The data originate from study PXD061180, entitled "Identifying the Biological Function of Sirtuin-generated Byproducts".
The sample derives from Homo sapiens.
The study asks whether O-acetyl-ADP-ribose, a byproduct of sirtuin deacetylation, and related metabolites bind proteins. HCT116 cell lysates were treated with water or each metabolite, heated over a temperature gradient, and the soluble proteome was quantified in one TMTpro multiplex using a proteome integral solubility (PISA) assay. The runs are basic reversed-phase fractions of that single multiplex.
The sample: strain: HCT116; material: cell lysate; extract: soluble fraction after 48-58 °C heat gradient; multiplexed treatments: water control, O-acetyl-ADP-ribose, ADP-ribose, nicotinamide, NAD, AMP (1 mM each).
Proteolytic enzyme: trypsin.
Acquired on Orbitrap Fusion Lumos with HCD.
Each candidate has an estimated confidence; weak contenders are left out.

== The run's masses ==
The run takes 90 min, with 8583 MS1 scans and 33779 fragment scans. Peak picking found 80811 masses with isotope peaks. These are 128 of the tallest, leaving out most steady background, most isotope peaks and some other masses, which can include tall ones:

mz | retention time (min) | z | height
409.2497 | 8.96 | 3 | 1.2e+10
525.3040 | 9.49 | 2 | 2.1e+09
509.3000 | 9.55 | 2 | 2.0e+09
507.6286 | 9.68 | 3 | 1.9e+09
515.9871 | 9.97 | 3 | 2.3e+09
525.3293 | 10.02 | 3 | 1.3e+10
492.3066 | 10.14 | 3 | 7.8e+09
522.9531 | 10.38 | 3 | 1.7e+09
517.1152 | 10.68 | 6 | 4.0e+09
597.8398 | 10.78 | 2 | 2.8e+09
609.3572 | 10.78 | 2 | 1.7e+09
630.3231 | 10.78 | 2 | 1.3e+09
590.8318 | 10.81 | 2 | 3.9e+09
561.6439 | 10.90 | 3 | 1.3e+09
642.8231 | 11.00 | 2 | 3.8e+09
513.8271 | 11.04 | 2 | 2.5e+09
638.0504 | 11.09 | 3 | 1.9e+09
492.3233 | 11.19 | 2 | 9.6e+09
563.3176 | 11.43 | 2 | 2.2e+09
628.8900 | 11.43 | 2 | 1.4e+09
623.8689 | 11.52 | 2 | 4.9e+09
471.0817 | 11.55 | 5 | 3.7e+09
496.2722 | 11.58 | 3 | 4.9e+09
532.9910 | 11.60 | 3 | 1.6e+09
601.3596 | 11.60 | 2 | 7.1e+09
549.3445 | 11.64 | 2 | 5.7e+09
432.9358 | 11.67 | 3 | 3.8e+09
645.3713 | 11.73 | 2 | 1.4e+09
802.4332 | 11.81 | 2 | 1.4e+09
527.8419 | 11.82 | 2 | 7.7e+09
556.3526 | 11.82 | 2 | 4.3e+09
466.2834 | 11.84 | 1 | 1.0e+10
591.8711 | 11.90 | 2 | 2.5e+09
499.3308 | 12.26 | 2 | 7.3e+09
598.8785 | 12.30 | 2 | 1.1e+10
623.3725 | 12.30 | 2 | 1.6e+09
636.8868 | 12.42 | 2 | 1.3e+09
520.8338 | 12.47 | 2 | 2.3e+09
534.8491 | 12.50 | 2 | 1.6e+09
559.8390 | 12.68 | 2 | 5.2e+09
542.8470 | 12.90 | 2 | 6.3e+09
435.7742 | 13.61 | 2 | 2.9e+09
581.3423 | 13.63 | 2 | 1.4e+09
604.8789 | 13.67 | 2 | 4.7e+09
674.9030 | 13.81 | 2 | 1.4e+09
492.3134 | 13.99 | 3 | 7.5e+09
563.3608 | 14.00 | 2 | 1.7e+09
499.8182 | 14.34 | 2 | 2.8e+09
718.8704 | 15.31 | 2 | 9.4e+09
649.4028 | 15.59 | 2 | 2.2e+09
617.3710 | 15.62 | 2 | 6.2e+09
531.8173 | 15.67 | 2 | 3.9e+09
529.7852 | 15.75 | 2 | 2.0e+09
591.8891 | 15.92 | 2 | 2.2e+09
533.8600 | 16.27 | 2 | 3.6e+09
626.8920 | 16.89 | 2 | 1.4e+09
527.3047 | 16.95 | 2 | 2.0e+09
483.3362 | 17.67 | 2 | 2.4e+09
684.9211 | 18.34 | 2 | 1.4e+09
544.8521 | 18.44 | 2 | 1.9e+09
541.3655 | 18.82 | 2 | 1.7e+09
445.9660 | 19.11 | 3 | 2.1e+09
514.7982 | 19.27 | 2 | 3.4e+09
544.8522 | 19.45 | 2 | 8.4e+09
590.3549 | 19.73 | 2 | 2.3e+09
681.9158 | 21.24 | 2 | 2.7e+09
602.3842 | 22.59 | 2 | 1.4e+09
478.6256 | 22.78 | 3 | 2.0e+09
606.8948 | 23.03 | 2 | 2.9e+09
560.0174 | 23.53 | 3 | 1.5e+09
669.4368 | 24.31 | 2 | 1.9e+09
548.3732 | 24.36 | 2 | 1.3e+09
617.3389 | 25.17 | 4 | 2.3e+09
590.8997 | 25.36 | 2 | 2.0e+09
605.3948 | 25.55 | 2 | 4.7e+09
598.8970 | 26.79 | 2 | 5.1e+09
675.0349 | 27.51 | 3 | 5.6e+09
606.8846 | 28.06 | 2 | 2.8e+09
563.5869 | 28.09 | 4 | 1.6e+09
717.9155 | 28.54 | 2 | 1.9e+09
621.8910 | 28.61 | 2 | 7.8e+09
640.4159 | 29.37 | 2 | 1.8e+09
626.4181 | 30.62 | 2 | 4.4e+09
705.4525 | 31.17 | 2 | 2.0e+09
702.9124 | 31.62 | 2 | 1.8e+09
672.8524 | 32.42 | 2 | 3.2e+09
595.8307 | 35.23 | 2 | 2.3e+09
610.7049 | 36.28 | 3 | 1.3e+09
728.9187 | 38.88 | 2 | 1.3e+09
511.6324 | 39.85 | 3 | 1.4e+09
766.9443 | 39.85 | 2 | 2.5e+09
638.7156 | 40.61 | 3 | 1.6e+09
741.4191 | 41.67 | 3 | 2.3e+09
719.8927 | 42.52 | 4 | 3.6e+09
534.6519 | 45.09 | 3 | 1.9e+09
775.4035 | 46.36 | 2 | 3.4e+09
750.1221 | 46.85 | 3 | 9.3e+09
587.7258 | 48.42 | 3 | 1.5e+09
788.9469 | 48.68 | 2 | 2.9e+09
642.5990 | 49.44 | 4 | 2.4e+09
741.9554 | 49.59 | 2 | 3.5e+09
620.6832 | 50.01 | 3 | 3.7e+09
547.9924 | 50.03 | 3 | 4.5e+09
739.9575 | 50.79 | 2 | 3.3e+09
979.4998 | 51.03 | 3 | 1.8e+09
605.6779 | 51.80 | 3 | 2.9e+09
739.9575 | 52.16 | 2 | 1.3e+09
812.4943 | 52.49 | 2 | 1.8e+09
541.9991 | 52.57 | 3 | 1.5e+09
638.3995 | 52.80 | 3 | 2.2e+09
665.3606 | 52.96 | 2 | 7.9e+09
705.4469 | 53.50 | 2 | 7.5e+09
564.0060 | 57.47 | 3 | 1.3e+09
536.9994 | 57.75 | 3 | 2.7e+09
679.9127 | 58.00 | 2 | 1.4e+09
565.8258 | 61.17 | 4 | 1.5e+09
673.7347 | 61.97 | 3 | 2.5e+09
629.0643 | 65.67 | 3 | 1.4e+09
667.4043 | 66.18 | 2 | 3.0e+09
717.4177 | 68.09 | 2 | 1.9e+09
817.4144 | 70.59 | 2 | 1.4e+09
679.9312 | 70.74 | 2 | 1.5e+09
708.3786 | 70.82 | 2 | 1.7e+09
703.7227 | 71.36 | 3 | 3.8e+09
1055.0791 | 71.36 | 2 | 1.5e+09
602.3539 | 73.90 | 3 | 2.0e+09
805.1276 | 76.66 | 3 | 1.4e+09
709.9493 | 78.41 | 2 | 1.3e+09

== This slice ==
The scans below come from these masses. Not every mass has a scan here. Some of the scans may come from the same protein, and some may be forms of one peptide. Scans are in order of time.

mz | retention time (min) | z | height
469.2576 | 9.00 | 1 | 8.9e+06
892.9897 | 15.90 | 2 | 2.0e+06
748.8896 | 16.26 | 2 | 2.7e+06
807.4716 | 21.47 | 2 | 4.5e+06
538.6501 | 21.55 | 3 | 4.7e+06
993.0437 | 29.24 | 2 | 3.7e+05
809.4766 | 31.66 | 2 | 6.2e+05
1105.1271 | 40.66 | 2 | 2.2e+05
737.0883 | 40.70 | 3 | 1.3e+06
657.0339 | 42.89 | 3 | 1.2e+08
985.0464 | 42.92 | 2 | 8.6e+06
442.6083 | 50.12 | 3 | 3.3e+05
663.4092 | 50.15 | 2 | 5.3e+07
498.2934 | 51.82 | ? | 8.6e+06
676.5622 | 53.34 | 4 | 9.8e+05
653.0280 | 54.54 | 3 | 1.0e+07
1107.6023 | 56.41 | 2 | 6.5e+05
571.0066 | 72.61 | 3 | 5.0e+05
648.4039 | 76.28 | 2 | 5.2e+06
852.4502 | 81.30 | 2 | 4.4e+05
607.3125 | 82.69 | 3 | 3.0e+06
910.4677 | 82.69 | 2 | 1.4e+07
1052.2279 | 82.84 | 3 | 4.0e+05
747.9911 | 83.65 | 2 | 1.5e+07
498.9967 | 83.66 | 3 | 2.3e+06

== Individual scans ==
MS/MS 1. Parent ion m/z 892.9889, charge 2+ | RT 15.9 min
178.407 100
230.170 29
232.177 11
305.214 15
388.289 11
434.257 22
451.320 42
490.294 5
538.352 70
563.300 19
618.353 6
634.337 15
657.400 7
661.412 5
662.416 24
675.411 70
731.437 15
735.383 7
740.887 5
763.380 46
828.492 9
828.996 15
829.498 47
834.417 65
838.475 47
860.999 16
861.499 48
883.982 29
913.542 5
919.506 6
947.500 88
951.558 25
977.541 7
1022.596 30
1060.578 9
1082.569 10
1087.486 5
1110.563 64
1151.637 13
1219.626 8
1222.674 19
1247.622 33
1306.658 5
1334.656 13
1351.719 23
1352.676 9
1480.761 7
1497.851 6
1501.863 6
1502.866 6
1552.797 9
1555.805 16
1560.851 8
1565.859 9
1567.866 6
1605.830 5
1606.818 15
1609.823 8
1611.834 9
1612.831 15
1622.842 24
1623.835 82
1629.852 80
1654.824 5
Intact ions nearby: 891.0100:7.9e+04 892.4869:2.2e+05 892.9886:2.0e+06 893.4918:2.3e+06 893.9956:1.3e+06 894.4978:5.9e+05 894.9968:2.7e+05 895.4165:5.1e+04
Labelled peaks: 451.320 (y1+); 538.352 (y2+); 675.411 (y3+); 838.475 (y4+); 951.558 (y5+); 1022.596 (y6+); 1151.637 (y7+); 1222.674 (y8+); 1351.719 (y9+); 434.257 (b1+); 563.300 (b2+); 634.337 (b3+); 763.380 (b4+); 834.417 (b5+); 947.500 (b6+); 1110.563 (b7+); 1247.622 (b8+); 1334.656 (b9+); 657.400 (y3-H2O+); 735.383 (a4+); 919.506 (a6+); 1082.569 (a7+); 1219.626 (a8+); 1306.658 (a9+); 883.982 (precursor-H2O++); 305.214 (cleaved tag)
Peptide candidates:
1. (tmtpro)-EEAEALYHSK(tmtpro) (99%)
Protein: Keratin, type II cytoskeletal 2 epidermal (KRT2, P35908) (or a close relative), a common contaminant

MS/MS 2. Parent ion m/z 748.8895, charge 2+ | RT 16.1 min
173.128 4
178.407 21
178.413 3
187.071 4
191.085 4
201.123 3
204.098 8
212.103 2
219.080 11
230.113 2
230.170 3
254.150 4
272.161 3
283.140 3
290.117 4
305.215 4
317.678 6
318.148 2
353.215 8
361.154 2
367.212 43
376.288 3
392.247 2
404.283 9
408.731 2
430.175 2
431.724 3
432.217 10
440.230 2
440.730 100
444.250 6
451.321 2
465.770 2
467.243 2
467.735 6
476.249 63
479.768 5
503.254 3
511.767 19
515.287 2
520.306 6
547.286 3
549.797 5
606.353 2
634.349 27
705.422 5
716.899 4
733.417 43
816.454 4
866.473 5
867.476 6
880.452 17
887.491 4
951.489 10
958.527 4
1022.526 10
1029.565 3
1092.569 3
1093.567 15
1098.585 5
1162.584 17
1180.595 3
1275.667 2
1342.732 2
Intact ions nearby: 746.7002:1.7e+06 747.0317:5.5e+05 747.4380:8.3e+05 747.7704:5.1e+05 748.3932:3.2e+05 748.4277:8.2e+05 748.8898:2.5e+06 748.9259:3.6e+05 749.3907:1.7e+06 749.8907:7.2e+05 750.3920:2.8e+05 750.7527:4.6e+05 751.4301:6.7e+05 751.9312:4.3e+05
Labelled peaks: 204.098 (y2+); 392.247 (b1+); 520.306 (b2+); 634.349 (b3+); 733.417 (b4+); 880.452 (b5+); 951.489 (b6+); 1022.526 (b7+); 1093.567 (b8+); 1180.595 (b9+); 187.071 (y2-NH3+); 816.454 (b5-CH4SO+); 887.491 (b6-CH4SO+); 958.527 (b7-CH4SO+); 1029.565 (b8-CH4SO+); 1162.584 (b9-H2O+); 1275.667 (b10-H2O+); 606.353 (a3+); 705.422 (a4+); 212.103 (int(AAS-H2O)); 230.113 (int(AAS)); 254.150 (int(ASI-H2O)); 272.161 (int(ASI)); 290.117 (int(M(ox)AA)); 318.148 (int(VM(ox)A)); 361.154 (int(NVM(ox))); 305.215 (cleaved tag)
Peptide candidates:
1. (tmtpro)-SQNVM(ox)AAASIAN (99%)
Protein: T-complex protein 1 subunit alpha (TCP1, P17987)

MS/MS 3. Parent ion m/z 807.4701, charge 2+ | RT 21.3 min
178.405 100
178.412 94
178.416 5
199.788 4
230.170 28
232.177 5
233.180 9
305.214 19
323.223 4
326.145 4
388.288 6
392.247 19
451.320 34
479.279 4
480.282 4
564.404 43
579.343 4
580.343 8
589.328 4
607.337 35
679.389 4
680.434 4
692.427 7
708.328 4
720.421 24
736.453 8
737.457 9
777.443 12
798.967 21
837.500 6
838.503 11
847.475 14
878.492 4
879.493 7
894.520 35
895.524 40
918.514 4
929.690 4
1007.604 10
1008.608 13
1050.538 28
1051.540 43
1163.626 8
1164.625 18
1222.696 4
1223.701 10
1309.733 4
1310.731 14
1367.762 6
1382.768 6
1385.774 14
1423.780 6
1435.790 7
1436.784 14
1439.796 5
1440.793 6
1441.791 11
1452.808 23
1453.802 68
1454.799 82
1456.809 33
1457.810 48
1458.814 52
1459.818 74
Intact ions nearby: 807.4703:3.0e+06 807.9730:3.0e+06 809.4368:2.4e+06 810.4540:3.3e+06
Labelled peaks: 451.320 (y1+); 564.404 (y2+); 736.453 (y4+); 837.500 (y5+); 894.520 (y6+); 1007.604 (y7+); 1222.696 (y9+); 392.247 (b1+); 479.279 (b2+); 607.337 (b3+); 720.421 (b4+); 777.443 (b5+); 878.492 (b6+); 1050.538 (b8+); 1163.626 (b9+); 589.328 (b3-H2O+); 579.343 (a3+); 692.427 (a4+); 305.214 (cleaved tag); 895.524 (y6+ iso1)
Peptide candidates:
1. (tmtpro)-SSQIGTGDLK(tmtpro) (99%)
Protein: Lysine-specific demethylase 3A (KDM3A, Q9Y4C1)

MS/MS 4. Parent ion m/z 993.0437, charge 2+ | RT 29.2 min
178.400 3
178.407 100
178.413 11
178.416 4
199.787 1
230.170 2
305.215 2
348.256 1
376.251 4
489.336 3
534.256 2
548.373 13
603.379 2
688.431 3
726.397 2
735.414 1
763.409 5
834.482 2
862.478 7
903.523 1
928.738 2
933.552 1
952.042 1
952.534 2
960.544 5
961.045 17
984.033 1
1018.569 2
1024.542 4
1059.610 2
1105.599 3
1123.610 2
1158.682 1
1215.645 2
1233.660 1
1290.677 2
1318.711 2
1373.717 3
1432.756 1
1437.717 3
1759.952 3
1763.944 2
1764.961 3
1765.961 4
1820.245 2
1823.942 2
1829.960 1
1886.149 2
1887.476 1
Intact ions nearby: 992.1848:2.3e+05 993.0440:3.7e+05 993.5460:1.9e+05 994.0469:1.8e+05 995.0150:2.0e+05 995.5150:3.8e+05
Labelled peaks: 548.373 (y2+); 1024.542 (y7+); 1123.610 (y8+); 376.251 (b1+); 489.336 (b2+); 603.379 (b3+); 763.409 (b4+); 862.478 (b5+); 1018.569 (b7+); 1105.599 (b8+); 1233.660 (b9+); 1290.677 (b10+); 1437.717 (b11+); 688.431 (y4-CH4SO+); 903.523 (y6-CH4SO+); 960.544 (y7-CH4SO+); 1059.610 (y8-CH4SO+); 1158.682 (y9-CH4SO+); 1318.711 (y10-CH4SO+); 1432.756 (y11-CH4SO+); 1215.645 (b9-H2O+); 1373.717 (b11-CH4SO+); 348.256 (a1+); 735.414 (a4+); 834.482 (a5+); 961.045 (precursor-CH4SO++); 984.033 (precursor-H2O++); 305.215 (cleaved tag)
Peptide candidates:
1. (tmtpro)-ALNC(cam)VVGSQGM(ox)PK(tmtpro) (99%)
Protein: T-complex protein 1 subunit alpha (TCP1, P17987)

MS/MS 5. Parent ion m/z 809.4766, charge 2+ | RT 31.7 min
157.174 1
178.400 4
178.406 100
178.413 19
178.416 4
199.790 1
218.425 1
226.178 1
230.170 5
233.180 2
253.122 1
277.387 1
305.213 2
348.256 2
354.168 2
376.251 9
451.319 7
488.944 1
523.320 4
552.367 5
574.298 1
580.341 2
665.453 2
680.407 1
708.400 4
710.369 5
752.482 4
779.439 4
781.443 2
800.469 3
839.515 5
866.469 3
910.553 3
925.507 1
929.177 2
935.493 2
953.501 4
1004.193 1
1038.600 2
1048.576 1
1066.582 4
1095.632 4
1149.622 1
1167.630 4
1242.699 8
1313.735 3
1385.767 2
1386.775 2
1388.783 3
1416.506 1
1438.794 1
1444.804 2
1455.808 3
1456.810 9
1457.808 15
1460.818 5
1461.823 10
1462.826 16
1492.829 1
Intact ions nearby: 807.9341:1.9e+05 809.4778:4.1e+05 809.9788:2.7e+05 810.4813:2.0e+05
Labelled peaks: 451.319 (y1+); 552.367 (y2+); 665.453 (y3+); 752.482 (y4+); 839.515 (y5+); 910.553 (y6+); 1095.632 (y8+); 1242.699 (y9+); 376.251 (b1+); 523.320 (b2+); 580.341 (b3+); 708.400 (b4+); 779.439 (b5+); 866.469 (b6+); 953.501 (b7+); 1066.582 (b8+); 1167.630 (b9+); 935.493 (b7-H2O+); 1048.576 (b8-H2O+); 1149.622 (b9-H2O+); 348.256 (a1+); 680.407 (a4+); 925.507 (a7+); 800.469 (precursor-H2O++); 305.213 (cleaved tag)
Peptide candidates:
1. (tmtpro)-AFGQASSLTK(tmtpro) (99%)
Protein: Zinc finger protein 358 (ZNF358, Q9NW07)

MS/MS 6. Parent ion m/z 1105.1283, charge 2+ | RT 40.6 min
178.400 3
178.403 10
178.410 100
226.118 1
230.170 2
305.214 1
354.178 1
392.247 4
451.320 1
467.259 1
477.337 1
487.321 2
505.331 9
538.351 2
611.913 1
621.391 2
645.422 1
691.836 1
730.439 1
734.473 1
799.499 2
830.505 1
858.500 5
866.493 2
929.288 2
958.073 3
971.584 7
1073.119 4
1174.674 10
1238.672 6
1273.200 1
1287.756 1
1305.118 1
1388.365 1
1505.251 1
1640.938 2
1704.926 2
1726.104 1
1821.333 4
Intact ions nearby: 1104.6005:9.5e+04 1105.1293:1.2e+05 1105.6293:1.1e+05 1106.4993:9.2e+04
Labelled peaks: 451.320 (y1+); 538.351 (y2+); 1238.672 (y8+); 1704.926 (y12+); 392.247 (b1+); 505.331 (b2+); 730.439 (b4+); 858.500 (b5+); 971.584 (b6+); 621.391 (y3-CH4SO+); 734.473 (y4-CH4SO+); 1174.674 (y8-CH4SO+); 1287.756 (y9-CH4SO+); 1640.938 (y12-CH4SO+); 487.321 (b2-H2O+); 477.337 (a2+); 830.505 (a5+); 305.214 (cleaved tag)
Peptide candidates:
1. (tmtpro)-SLPQQLPSQQLM(ox)SK(tmtpro) (98%)
Protein: La-related protein 1 (LARP1, Q6PKG0)

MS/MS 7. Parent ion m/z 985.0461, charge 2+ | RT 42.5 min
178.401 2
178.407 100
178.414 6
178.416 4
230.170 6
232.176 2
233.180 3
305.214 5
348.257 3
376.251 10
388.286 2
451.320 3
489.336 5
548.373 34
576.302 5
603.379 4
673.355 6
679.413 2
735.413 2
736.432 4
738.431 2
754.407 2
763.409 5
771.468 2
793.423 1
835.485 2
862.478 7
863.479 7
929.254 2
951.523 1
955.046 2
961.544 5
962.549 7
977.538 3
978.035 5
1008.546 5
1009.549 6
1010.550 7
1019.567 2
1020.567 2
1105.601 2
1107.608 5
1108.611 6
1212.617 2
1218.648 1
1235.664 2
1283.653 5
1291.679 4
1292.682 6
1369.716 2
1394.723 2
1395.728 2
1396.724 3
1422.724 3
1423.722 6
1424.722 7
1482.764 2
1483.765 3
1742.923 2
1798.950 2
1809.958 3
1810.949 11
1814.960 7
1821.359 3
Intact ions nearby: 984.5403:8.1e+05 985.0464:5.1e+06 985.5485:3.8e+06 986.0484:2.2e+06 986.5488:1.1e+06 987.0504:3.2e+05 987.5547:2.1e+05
Against scan 4, the neutral mass is about 16.00 Da lighter. Shared peaks include scan 4's b1+, b2+, b3+, b4+, b5+, b8+ and y2+. Shifted by that mass: that scan's y7+ to 1008.546, y8+ to 1107.608.
Labelled peaks: 451.320 (y1+); 548.373 (y2+); 679.413 (y3+); 736.432 (y4+); 951.523 (y6+); 1008.546 (y7+); 1107.608 (y8+); 376.251 (b1+); 489.336 (b2+); 603.379 (b3+); 763.409 (b4+); 862.478 (b5+); 961.544 (b6+); 1105.601 (b8+); 348.257 (a1+); 735.413 (a4+); 305.214 (cleaved tag); 863.479 (b5+ iso1); 1009.549 (y7+ iso1); 1010.550 (y7+ iso2); 1108.611 (y8+ iso1)
Peptide candidates:
1. (tmtpro)-ALNC(cam)VVGSQGMPK(tmtpro) (99%)
Protein: T-complex protein 1 subunit alpha (TCP1, P17987)

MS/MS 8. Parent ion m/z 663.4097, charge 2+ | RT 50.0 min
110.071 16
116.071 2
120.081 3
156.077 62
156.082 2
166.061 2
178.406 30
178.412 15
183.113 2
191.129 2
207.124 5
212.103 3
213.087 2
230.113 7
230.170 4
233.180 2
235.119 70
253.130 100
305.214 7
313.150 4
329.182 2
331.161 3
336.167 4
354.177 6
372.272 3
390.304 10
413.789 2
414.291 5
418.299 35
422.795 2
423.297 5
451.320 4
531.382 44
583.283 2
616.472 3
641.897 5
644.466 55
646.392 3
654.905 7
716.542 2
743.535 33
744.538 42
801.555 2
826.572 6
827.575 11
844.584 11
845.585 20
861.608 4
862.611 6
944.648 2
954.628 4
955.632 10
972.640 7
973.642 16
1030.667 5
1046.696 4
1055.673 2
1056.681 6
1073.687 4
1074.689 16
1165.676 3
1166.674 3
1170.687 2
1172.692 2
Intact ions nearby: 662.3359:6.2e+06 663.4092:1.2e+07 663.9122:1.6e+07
Labelled peaks: 156.077 (y1+); 253.130 (y2+); 354.177 (y3+); 583.283 (y5+); 418.299 (b1+); 531.382 (b2+); 644.466 (b3+); 743.535 (b4+); 844.584 (b5+); 972.640 (b6+); 1073.687 (b7+); 235.119 (y2-H2O+); 336.167 (y3-H2O+); 826.572 (b5-H2O+); 954.628 (b6-H2O+); 1055.673 (b7-H2O+); 390.304 (a1+); 616.472 (a3+); 944.648 (a6+); 212.103 (int(TQ-H2O)); 230.113 (int(TQ)); 313.150 (int(TQT-H2O)); 329.182 (int(VTQ)); 331.161 (int(TQT)); 110.071 (immonium H); 305.214 (cleaved tag)
Peptide candidates:
1. (tmtpro)-ILIVTQTPH (99%)
Protein: La-related protein 1 (LARP1, Q6PKG0)

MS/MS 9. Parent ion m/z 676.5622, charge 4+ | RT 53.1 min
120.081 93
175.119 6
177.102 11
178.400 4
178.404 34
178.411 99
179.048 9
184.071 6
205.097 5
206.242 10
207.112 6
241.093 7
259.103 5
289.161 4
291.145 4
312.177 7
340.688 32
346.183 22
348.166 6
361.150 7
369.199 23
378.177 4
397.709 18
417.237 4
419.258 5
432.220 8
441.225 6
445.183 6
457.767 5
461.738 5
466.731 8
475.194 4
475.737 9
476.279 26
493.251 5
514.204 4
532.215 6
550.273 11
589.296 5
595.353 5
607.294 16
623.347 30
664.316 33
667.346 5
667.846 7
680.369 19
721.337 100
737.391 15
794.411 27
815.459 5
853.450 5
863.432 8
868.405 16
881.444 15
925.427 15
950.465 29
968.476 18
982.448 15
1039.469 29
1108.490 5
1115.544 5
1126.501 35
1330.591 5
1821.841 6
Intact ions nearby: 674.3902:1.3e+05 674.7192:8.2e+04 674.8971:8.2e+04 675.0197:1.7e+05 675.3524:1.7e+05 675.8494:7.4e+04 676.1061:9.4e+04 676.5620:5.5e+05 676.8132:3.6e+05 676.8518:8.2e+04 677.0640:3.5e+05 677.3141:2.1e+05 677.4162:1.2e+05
Labelled peaks: 175.119 (y1+); 289.161 (y3+); 346.183 (y4+); 493.251 (y5+); 550.273 (y6+); 607.294 (y7+); 664.316 (y8+); 721.337 (y9+); 868.405 (y10+); 925.427 (y11+); 982.448 (y12+); 1039.469 (y13+); 1126.501 (y14+); 1330.591 (y16+); 419.258 (b2+); 476.279 (b3+); 623.347 (b4+); 680.369 (b5+); 737.391 (b6+); 794.411 (b7+); 881.444 (b8+); 968.476 (b9+); 1115.544 (b10+); 1108.490 (y14-H2O+); 863.432 (b8-H2O+); 950.465 (b9-H2O+); 595.353 (a4+); 853.450 (a8+); 177.102 (int(GF-CO)); 205.097 (int(GF)); 259.103 (int(GGGS)); 120.081 (immonium F)
Peptide candidates:
1. (tmtpro)-GGGFGGGSSFGGGSGFSGGGFGGGGFGGGR (99%)
Protein: Keratin, type II cytoskeletal 2 epidermal (KRT2, P35908) (or a close relative), a common contaminant

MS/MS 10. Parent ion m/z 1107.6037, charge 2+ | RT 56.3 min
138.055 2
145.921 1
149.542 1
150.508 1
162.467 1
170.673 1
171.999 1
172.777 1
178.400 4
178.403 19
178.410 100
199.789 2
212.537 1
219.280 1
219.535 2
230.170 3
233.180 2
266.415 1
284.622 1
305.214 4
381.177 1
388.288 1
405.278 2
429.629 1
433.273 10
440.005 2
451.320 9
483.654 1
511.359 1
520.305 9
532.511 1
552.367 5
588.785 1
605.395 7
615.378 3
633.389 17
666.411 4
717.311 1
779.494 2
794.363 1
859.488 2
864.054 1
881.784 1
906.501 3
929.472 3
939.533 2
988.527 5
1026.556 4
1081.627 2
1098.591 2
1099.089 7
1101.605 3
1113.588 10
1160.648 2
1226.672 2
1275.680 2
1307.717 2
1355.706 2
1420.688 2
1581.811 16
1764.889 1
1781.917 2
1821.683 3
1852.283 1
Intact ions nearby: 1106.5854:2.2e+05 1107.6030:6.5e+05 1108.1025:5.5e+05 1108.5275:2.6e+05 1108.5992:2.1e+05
Labelled peaks: 451.320 (y1+); 552.367 (y2+); 666.411 (y3+); 779.494 (y4+); 939.533 (y5+); 1026.556 (y6+); 1113.588 (y7+); 1226.672 (y8+); 1355.706 (y9+); 1581.811 (y11+); 1781.917 (y13+); 433.273 (b1+); 520.305 (b2+); 633.389 (b3+); 859.488 (b5+); 988.527 (b6+); 1101.605 (b7+); 1275.680 (b9+); 1764.889 (y13-NH3+); 615.378 (b3-H2O+); 405.278 (a1+); 605.395 (a3+); 1098.591 (precursor-H2O++); 1099.089 (precursor-NH3++); 305.214 (cleaved tag)
Peptide candidates:
1. (tmtpro)-QSLPEEISSC(cam)LNTK(tmtpro) (99%)
Protein: Lysine-specific demethylase 3A (KDM3A, Q9Y4C1)

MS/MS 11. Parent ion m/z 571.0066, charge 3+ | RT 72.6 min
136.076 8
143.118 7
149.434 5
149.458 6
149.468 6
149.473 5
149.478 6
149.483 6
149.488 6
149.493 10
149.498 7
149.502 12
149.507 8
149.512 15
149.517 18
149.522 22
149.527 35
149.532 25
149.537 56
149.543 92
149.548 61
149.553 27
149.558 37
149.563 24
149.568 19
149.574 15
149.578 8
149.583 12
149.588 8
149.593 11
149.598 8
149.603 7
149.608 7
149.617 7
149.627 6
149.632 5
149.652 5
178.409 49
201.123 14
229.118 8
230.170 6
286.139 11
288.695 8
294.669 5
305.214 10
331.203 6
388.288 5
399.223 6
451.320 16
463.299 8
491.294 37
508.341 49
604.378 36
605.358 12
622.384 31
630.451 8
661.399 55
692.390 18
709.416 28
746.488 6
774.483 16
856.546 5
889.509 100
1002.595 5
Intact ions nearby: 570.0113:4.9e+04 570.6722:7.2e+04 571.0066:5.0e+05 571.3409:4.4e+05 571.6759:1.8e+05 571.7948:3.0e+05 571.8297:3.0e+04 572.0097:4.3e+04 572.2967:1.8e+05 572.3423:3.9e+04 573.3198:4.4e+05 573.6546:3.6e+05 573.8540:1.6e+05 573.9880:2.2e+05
Labelled peaks: 451.320 (y1+); 508.341 (y2+); 622.384 (y3+); 709.416 (y4+); 491.294 (b1+); 604.378 (b2+); 661.399 (b3+); 774.483 (b4+); 889.509 (b5+); 1002.595 (b6+); 605.358 (y3-NH3+); 692.390 (y4-NH3+); 463.299 (a1+); 746.488 (a4+); 286.139 (int(GLD)); 399.223 (int(IGLD)); 305.214 (cleaved tag)
Peptide candidates:
1. (tmtpro)-WIGLDLSNGK(tmtpro) (99%)
Protein: T-complex protein 1 subunit alpha (TCP1, P17987)

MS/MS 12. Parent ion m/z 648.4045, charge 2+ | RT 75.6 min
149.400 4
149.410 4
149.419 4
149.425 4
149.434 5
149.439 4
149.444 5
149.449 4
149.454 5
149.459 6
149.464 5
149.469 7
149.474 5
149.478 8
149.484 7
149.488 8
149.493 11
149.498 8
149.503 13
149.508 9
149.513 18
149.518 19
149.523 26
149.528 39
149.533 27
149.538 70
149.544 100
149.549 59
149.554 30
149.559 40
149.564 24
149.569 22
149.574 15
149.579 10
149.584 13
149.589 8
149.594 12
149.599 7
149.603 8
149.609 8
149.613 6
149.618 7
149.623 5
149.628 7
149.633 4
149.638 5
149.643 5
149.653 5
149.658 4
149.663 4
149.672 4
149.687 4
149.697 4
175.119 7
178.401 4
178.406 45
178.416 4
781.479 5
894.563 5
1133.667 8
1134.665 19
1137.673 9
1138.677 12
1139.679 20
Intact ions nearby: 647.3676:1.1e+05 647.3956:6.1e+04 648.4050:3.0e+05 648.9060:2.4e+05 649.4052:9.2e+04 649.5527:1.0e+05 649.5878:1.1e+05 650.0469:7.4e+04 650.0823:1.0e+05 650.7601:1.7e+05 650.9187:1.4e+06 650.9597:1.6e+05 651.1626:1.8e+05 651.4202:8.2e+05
Labelled peaks: 175.119 (y1+); 781.479 (b4+); 894.563 (b5+)
Peptide candidates:
1. (tmtpro)-YLSLILNR (40%)
Protein: Albumin (ALB, P02769, Bos taurus), a common contaminant, if the peptide is right

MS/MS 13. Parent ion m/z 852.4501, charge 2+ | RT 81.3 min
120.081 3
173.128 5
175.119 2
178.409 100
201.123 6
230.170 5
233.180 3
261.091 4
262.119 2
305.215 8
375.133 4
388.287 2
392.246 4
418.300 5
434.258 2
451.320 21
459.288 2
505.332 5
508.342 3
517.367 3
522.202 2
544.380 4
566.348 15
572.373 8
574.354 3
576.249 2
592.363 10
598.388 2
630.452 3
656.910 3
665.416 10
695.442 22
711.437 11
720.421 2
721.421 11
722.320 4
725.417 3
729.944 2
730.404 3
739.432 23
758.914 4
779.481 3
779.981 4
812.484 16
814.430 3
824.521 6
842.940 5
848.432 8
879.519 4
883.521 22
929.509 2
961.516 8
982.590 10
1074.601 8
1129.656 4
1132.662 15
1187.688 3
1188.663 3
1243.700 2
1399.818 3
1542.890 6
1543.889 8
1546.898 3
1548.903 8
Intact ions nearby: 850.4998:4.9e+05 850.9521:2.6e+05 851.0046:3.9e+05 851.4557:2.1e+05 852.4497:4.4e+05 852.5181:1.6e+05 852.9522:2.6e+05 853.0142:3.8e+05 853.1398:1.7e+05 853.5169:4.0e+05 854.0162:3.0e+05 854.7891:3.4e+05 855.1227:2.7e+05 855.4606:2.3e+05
Labelled peaks: 451.320 (y1+); 566.348 (y2+); 665.416 (y3+); 812.484 (y4+); 883.521 (y5+); 982.590 (y6+); 1129.656 (y7+); 1243.700 (y8+); 201.123 (b2+); 722.320 (b6+); 173.128 (a2+); 375.133 (int(MEN)); 522.202 (int(MENF)); 120.081 (immonium F); 305.215 (cleaved tag)
Peptide candidates:
1. TVMENFVAFVDK(tmtpro) (99%)
Protein: Albumin (ALB, P02769, Bos taurus), a common contaminant

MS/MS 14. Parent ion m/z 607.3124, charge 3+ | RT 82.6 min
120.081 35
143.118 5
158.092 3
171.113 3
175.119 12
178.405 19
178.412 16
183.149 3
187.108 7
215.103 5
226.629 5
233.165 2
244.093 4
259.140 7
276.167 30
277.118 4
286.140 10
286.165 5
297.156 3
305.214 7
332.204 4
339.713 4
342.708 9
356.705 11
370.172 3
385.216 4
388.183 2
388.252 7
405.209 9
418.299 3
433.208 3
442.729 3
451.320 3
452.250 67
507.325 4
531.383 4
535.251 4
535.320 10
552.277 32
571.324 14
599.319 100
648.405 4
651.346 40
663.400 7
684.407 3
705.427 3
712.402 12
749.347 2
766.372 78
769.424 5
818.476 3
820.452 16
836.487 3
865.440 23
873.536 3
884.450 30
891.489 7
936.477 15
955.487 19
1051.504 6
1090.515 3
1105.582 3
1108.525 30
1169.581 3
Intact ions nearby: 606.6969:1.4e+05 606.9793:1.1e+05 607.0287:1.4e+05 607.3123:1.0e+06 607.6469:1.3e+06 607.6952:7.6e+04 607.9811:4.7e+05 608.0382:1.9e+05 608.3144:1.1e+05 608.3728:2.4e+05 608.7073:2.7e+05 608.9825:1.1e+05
Labelled peaks: 175.119 (y1+); 276.167 (y2+); 405.209 (y3+); 552.277 (y4+); 651.346 (y5+); 766.372 (y6+); 865.440 (y7+); 936.477 (y8+); 1051.504 (y9+); 1108.525 (y10+); 452.250 (b1+); 599.319 (b2+); 712.402 (b3+); 769.424 (b4+); 884.450 (b5+); 955.487 (b6+); 1169.581 (b8+); 158.092 (y1-NH3+); 259.140 (y2-NH3+); 388.183 (y3-NH3+); 535.251 (y4-NH3+); 749.347 (y6-NH3+); 1090.515 (y10-H2O+); 535.320 (b2-CH4SO+); 648.405 (b3-CH4SO+); 705.427 (b4-CH4SO+); 820.452 (b5-CH4SO+); 891.489 (b6-CH4SO+); 1105.582 (b8-CH4SO+); 571.324 (a2+); 684.407 (a3+); 143.118 (int(LG-CO)); 171.113 (int(LG)); 187.108 (int(VD-CO)); 215.103 (int(VD)); 244.093 (int(GDA)); 277.118 (int(FE)); 286.140 (int(LGD)); 433.208 (int(FLGD)); 120.081 (immonium F); 305.214 (cleaved tag)
Peptide candidates:
1. (tmtpro)-M(ox)FLGDAVDVFETR (99%)
Protein: Nucleoporin p58/p45 (NUP58, Q9BVL2)

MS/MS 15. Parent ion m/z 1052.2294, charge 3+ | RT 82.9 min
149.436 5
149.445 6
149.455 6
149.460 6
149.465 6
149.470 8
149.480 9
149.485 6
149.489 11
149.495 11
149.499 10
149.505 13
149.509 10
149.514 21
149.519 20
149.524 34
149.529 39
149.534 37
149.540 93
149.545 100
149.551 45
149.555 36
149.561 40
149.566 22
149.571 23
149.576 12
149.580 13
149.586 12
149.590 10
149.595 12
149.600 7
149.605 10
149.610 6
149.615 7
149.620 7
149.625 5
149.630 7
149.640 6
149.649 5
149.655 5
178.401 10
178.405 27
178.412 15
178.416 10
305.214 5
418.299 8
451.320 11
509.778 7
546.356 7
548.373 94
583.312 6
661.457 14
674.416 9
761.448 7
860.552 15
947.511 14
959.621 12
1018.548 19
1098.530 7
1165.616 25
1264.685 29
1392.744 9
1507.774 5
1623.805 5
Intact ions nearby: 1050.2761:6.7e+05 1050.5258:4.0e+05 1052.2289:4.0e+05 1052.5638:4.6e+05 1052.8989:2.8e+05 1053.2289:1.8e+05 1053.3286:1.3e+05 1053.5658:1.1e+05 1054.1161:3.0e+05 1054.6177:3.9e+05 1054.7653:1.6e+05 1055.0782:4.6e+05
Labelled peaks: 451.320 (y1+); 548.373 (y2+); 661.457 (y3+); 860.552 (y5+); 959.621 (y6+); 418.299 (b1+); 546.356 (b2+); 674.416 (b3+); 761.448 (b4+); 947.511 (b6+); 1018.548 (b7+); 1165.616 (b8+); 1264.685 (b9+); 1392.744 (b10+); 1507.774 (b11+); 305.214 (cleaved tag)
Peptide candidates:
1. (tmtpro)-LQQSGEAFVQDDSC(cam)VNIVAQLPK(tmtpro) (99%)
Protein: Lysine-specific demethylase 3A (KDM3A, Q9Y4C1)

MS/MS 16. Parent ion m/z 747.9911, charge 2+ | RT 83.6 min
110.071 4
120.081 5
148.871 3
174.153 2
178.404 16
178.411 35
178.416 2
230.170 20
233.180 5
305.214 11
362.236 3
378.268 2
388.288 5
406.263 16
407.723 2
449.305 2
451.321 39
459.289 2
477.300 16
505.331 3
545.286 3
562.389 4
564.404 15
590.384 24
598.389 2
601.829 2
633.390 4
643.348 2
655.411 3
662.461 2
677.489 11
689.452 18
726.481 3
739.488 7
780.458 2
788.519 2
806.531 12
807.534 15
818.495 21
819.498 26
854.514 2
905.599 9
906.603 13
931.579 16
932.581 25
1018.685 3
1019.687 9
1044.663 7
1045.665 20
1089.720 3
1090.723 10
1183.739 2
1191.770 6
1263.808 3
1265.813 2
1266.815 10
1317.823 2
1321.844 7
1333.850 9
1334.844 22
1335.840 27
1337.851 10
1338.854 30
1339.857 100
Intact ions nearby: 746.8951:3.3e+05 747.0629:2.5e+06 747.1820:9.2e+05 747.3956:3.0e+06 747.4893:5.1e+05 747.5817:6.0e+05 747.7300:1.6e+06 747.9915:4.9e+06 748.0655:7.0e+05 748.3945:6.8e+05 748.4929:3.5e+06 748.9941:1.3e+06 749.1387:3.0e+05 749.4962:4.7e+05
Labelled peaks: 451.321 (y1+); 564.404 (y2+); 677.489 (y3+); 806.531 (y4+); 905.599 (y5+); 1018.685 (y6+); 1089.720 (y7+); 406.263 (b1+); 477.300 (b2+); 590.384 (b3+); 689.452 (b4+); 818.495 (b5+); 931.579 (b6+); 1044.663 (b7+); 788.519 (y4-H2O+); 459.289 (b2-H2O+); 378.268 (a1+); 449.305 (a2+); 562.389 (a3+); 305.214 (cleaved tag)
Peptide candidates:
1. (tmtpro)-TALVELLK(tmtpro) (99%)
Protein: Albumin (ALB, P02769, Bos taurus), a common contaminant

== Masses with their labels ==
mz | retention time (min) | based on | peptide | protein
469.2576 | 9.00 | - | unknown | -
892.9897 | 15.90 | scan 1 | (tmtpro)-EEAEALYHSK(tmtpro) | KRT2 (or a close relative), a contaminant
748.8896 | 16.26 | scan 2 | (tmtpro)-SQNVM(ox)AAASIAN | TCP1
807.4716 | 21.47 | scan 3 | (tmtpro)-SSQIGTGDLK(tmtpro) | KDM3A
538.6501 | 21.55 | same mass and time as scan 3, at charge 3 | (tmtpro)-SSQIGTGDLK(tmtpro) | KDM3A
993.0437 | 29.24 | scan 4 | (tmtpro)-ALNC(cam)VVGSQGM(ox)PK(tmtpro) | TCP1
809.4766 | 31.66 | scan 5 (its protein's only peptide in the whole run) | (tmtpro)-AFGQASSLTK(tmtpro) | ZNF358 (rests on one peptide)
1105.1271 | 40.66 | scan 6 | (tmtpro)-SLPQQLPSQQLM(ox)SK(tmtpro) | LARP1
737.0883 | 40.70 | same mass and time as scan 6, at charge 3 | (tmtpro)-SLPQQLPSQQLM(ox)SK(tmtpro) | LARP1
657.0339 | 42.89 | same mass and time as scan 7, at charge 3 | (tmtpro)-ALNC(cam)VVGSQGMPK(tmtpro) | TCP1
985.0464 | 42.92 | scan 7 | (tmtpro)-ALNC(cam)VVGSQGMPK(tmtpro) | TCP1
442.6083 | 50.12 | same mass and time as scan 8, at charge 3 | (tmtpro)-ILIVTQTPH | LARP1
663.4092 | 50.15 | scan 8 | (tmtpro)-ILIVTQTPH | LARP1
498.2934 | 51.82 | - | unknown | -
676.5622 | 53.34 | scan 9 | (tmtpro)-GGGFGGGSSFGGGSGFSGGGFGGGGFGGGR | KRT2 (or a close relative), a contaminant
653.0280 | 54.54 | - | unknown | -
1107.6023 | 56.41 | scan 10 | (tmtpro)-QSLPEEISSC(cam)LNTK(tmtpro) | KDM3A
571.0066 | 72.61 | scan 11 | (tmtpro)-WIGLDLSNGK(tmtpro) | TCP1
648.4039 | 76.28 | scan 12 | (tmtpro)-YLSLILNR (only a guess) | ALB of Bos taurus, a contaminant, if the peptide is right
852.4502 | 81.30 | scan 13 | TVMENFVAFVDK(tmtpro) | ALB of Bos taurus, a contaminant
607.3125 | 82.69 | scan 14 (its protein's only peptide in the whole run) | (tmtpro)-M(ox)FLGDAVDVFETR | NUP58 (rests on one peptide)
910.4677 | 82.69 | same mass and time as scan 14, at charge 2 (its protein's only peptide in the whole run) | (tmtpro)-M(ox)FLGDAVDVFETR | NUP58 (rests on one peptide)
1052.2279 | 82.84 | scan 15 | (tmtpro)-LQQSGEAFVQDDSC(cam)VNIVAQLPK(tmtpro) | KDM3A
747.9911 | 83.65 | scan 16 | (tmtpro)-TALVELLK(tmtpro) | ALB of Bos taurus, a contaminant
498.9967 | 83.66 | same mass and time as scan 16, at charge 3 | (tmtpro)-TALVELLK(tmtpro) | ALB of Bos taurus, a contaminant

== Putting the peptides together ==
- Scans 1 and 9: 2 peptides of Keratin, type II cytoskeletal 2 epidermal (KRT2, P35908), a common contaminant. These scans cover residues 93-122 and 365-374 of its 639 residues.
- Scans 2, 4, 7 and 11: 3 peptides of T-complex protein 1 subunit alpha (TCP1, P17987). These scans cover residues 19-30, 215-227 and 485-494 of its 556 residues.
- Scans 3, 10 and 15: 3 peptides of Lysine-specific demethylase 3A (KDM3A, Q9Y4C1). These scans cover residues 340-353, 372-381 and 523-545 of its 1321 residues.
- Scans 6 and 8: 2 peptides of La-related protein 1 (LARP1, Q6PKG0). These scans cover residues 584-597 and 643-651 of its 1096 residues.
- Scans 13 and 16: 2 peptides of Albumin (ALB, P02769, Bos taurus), a common contaminant. These scans cover residues 550-557 and 569-580 of its 607 residues. Scan 12 may belong here too.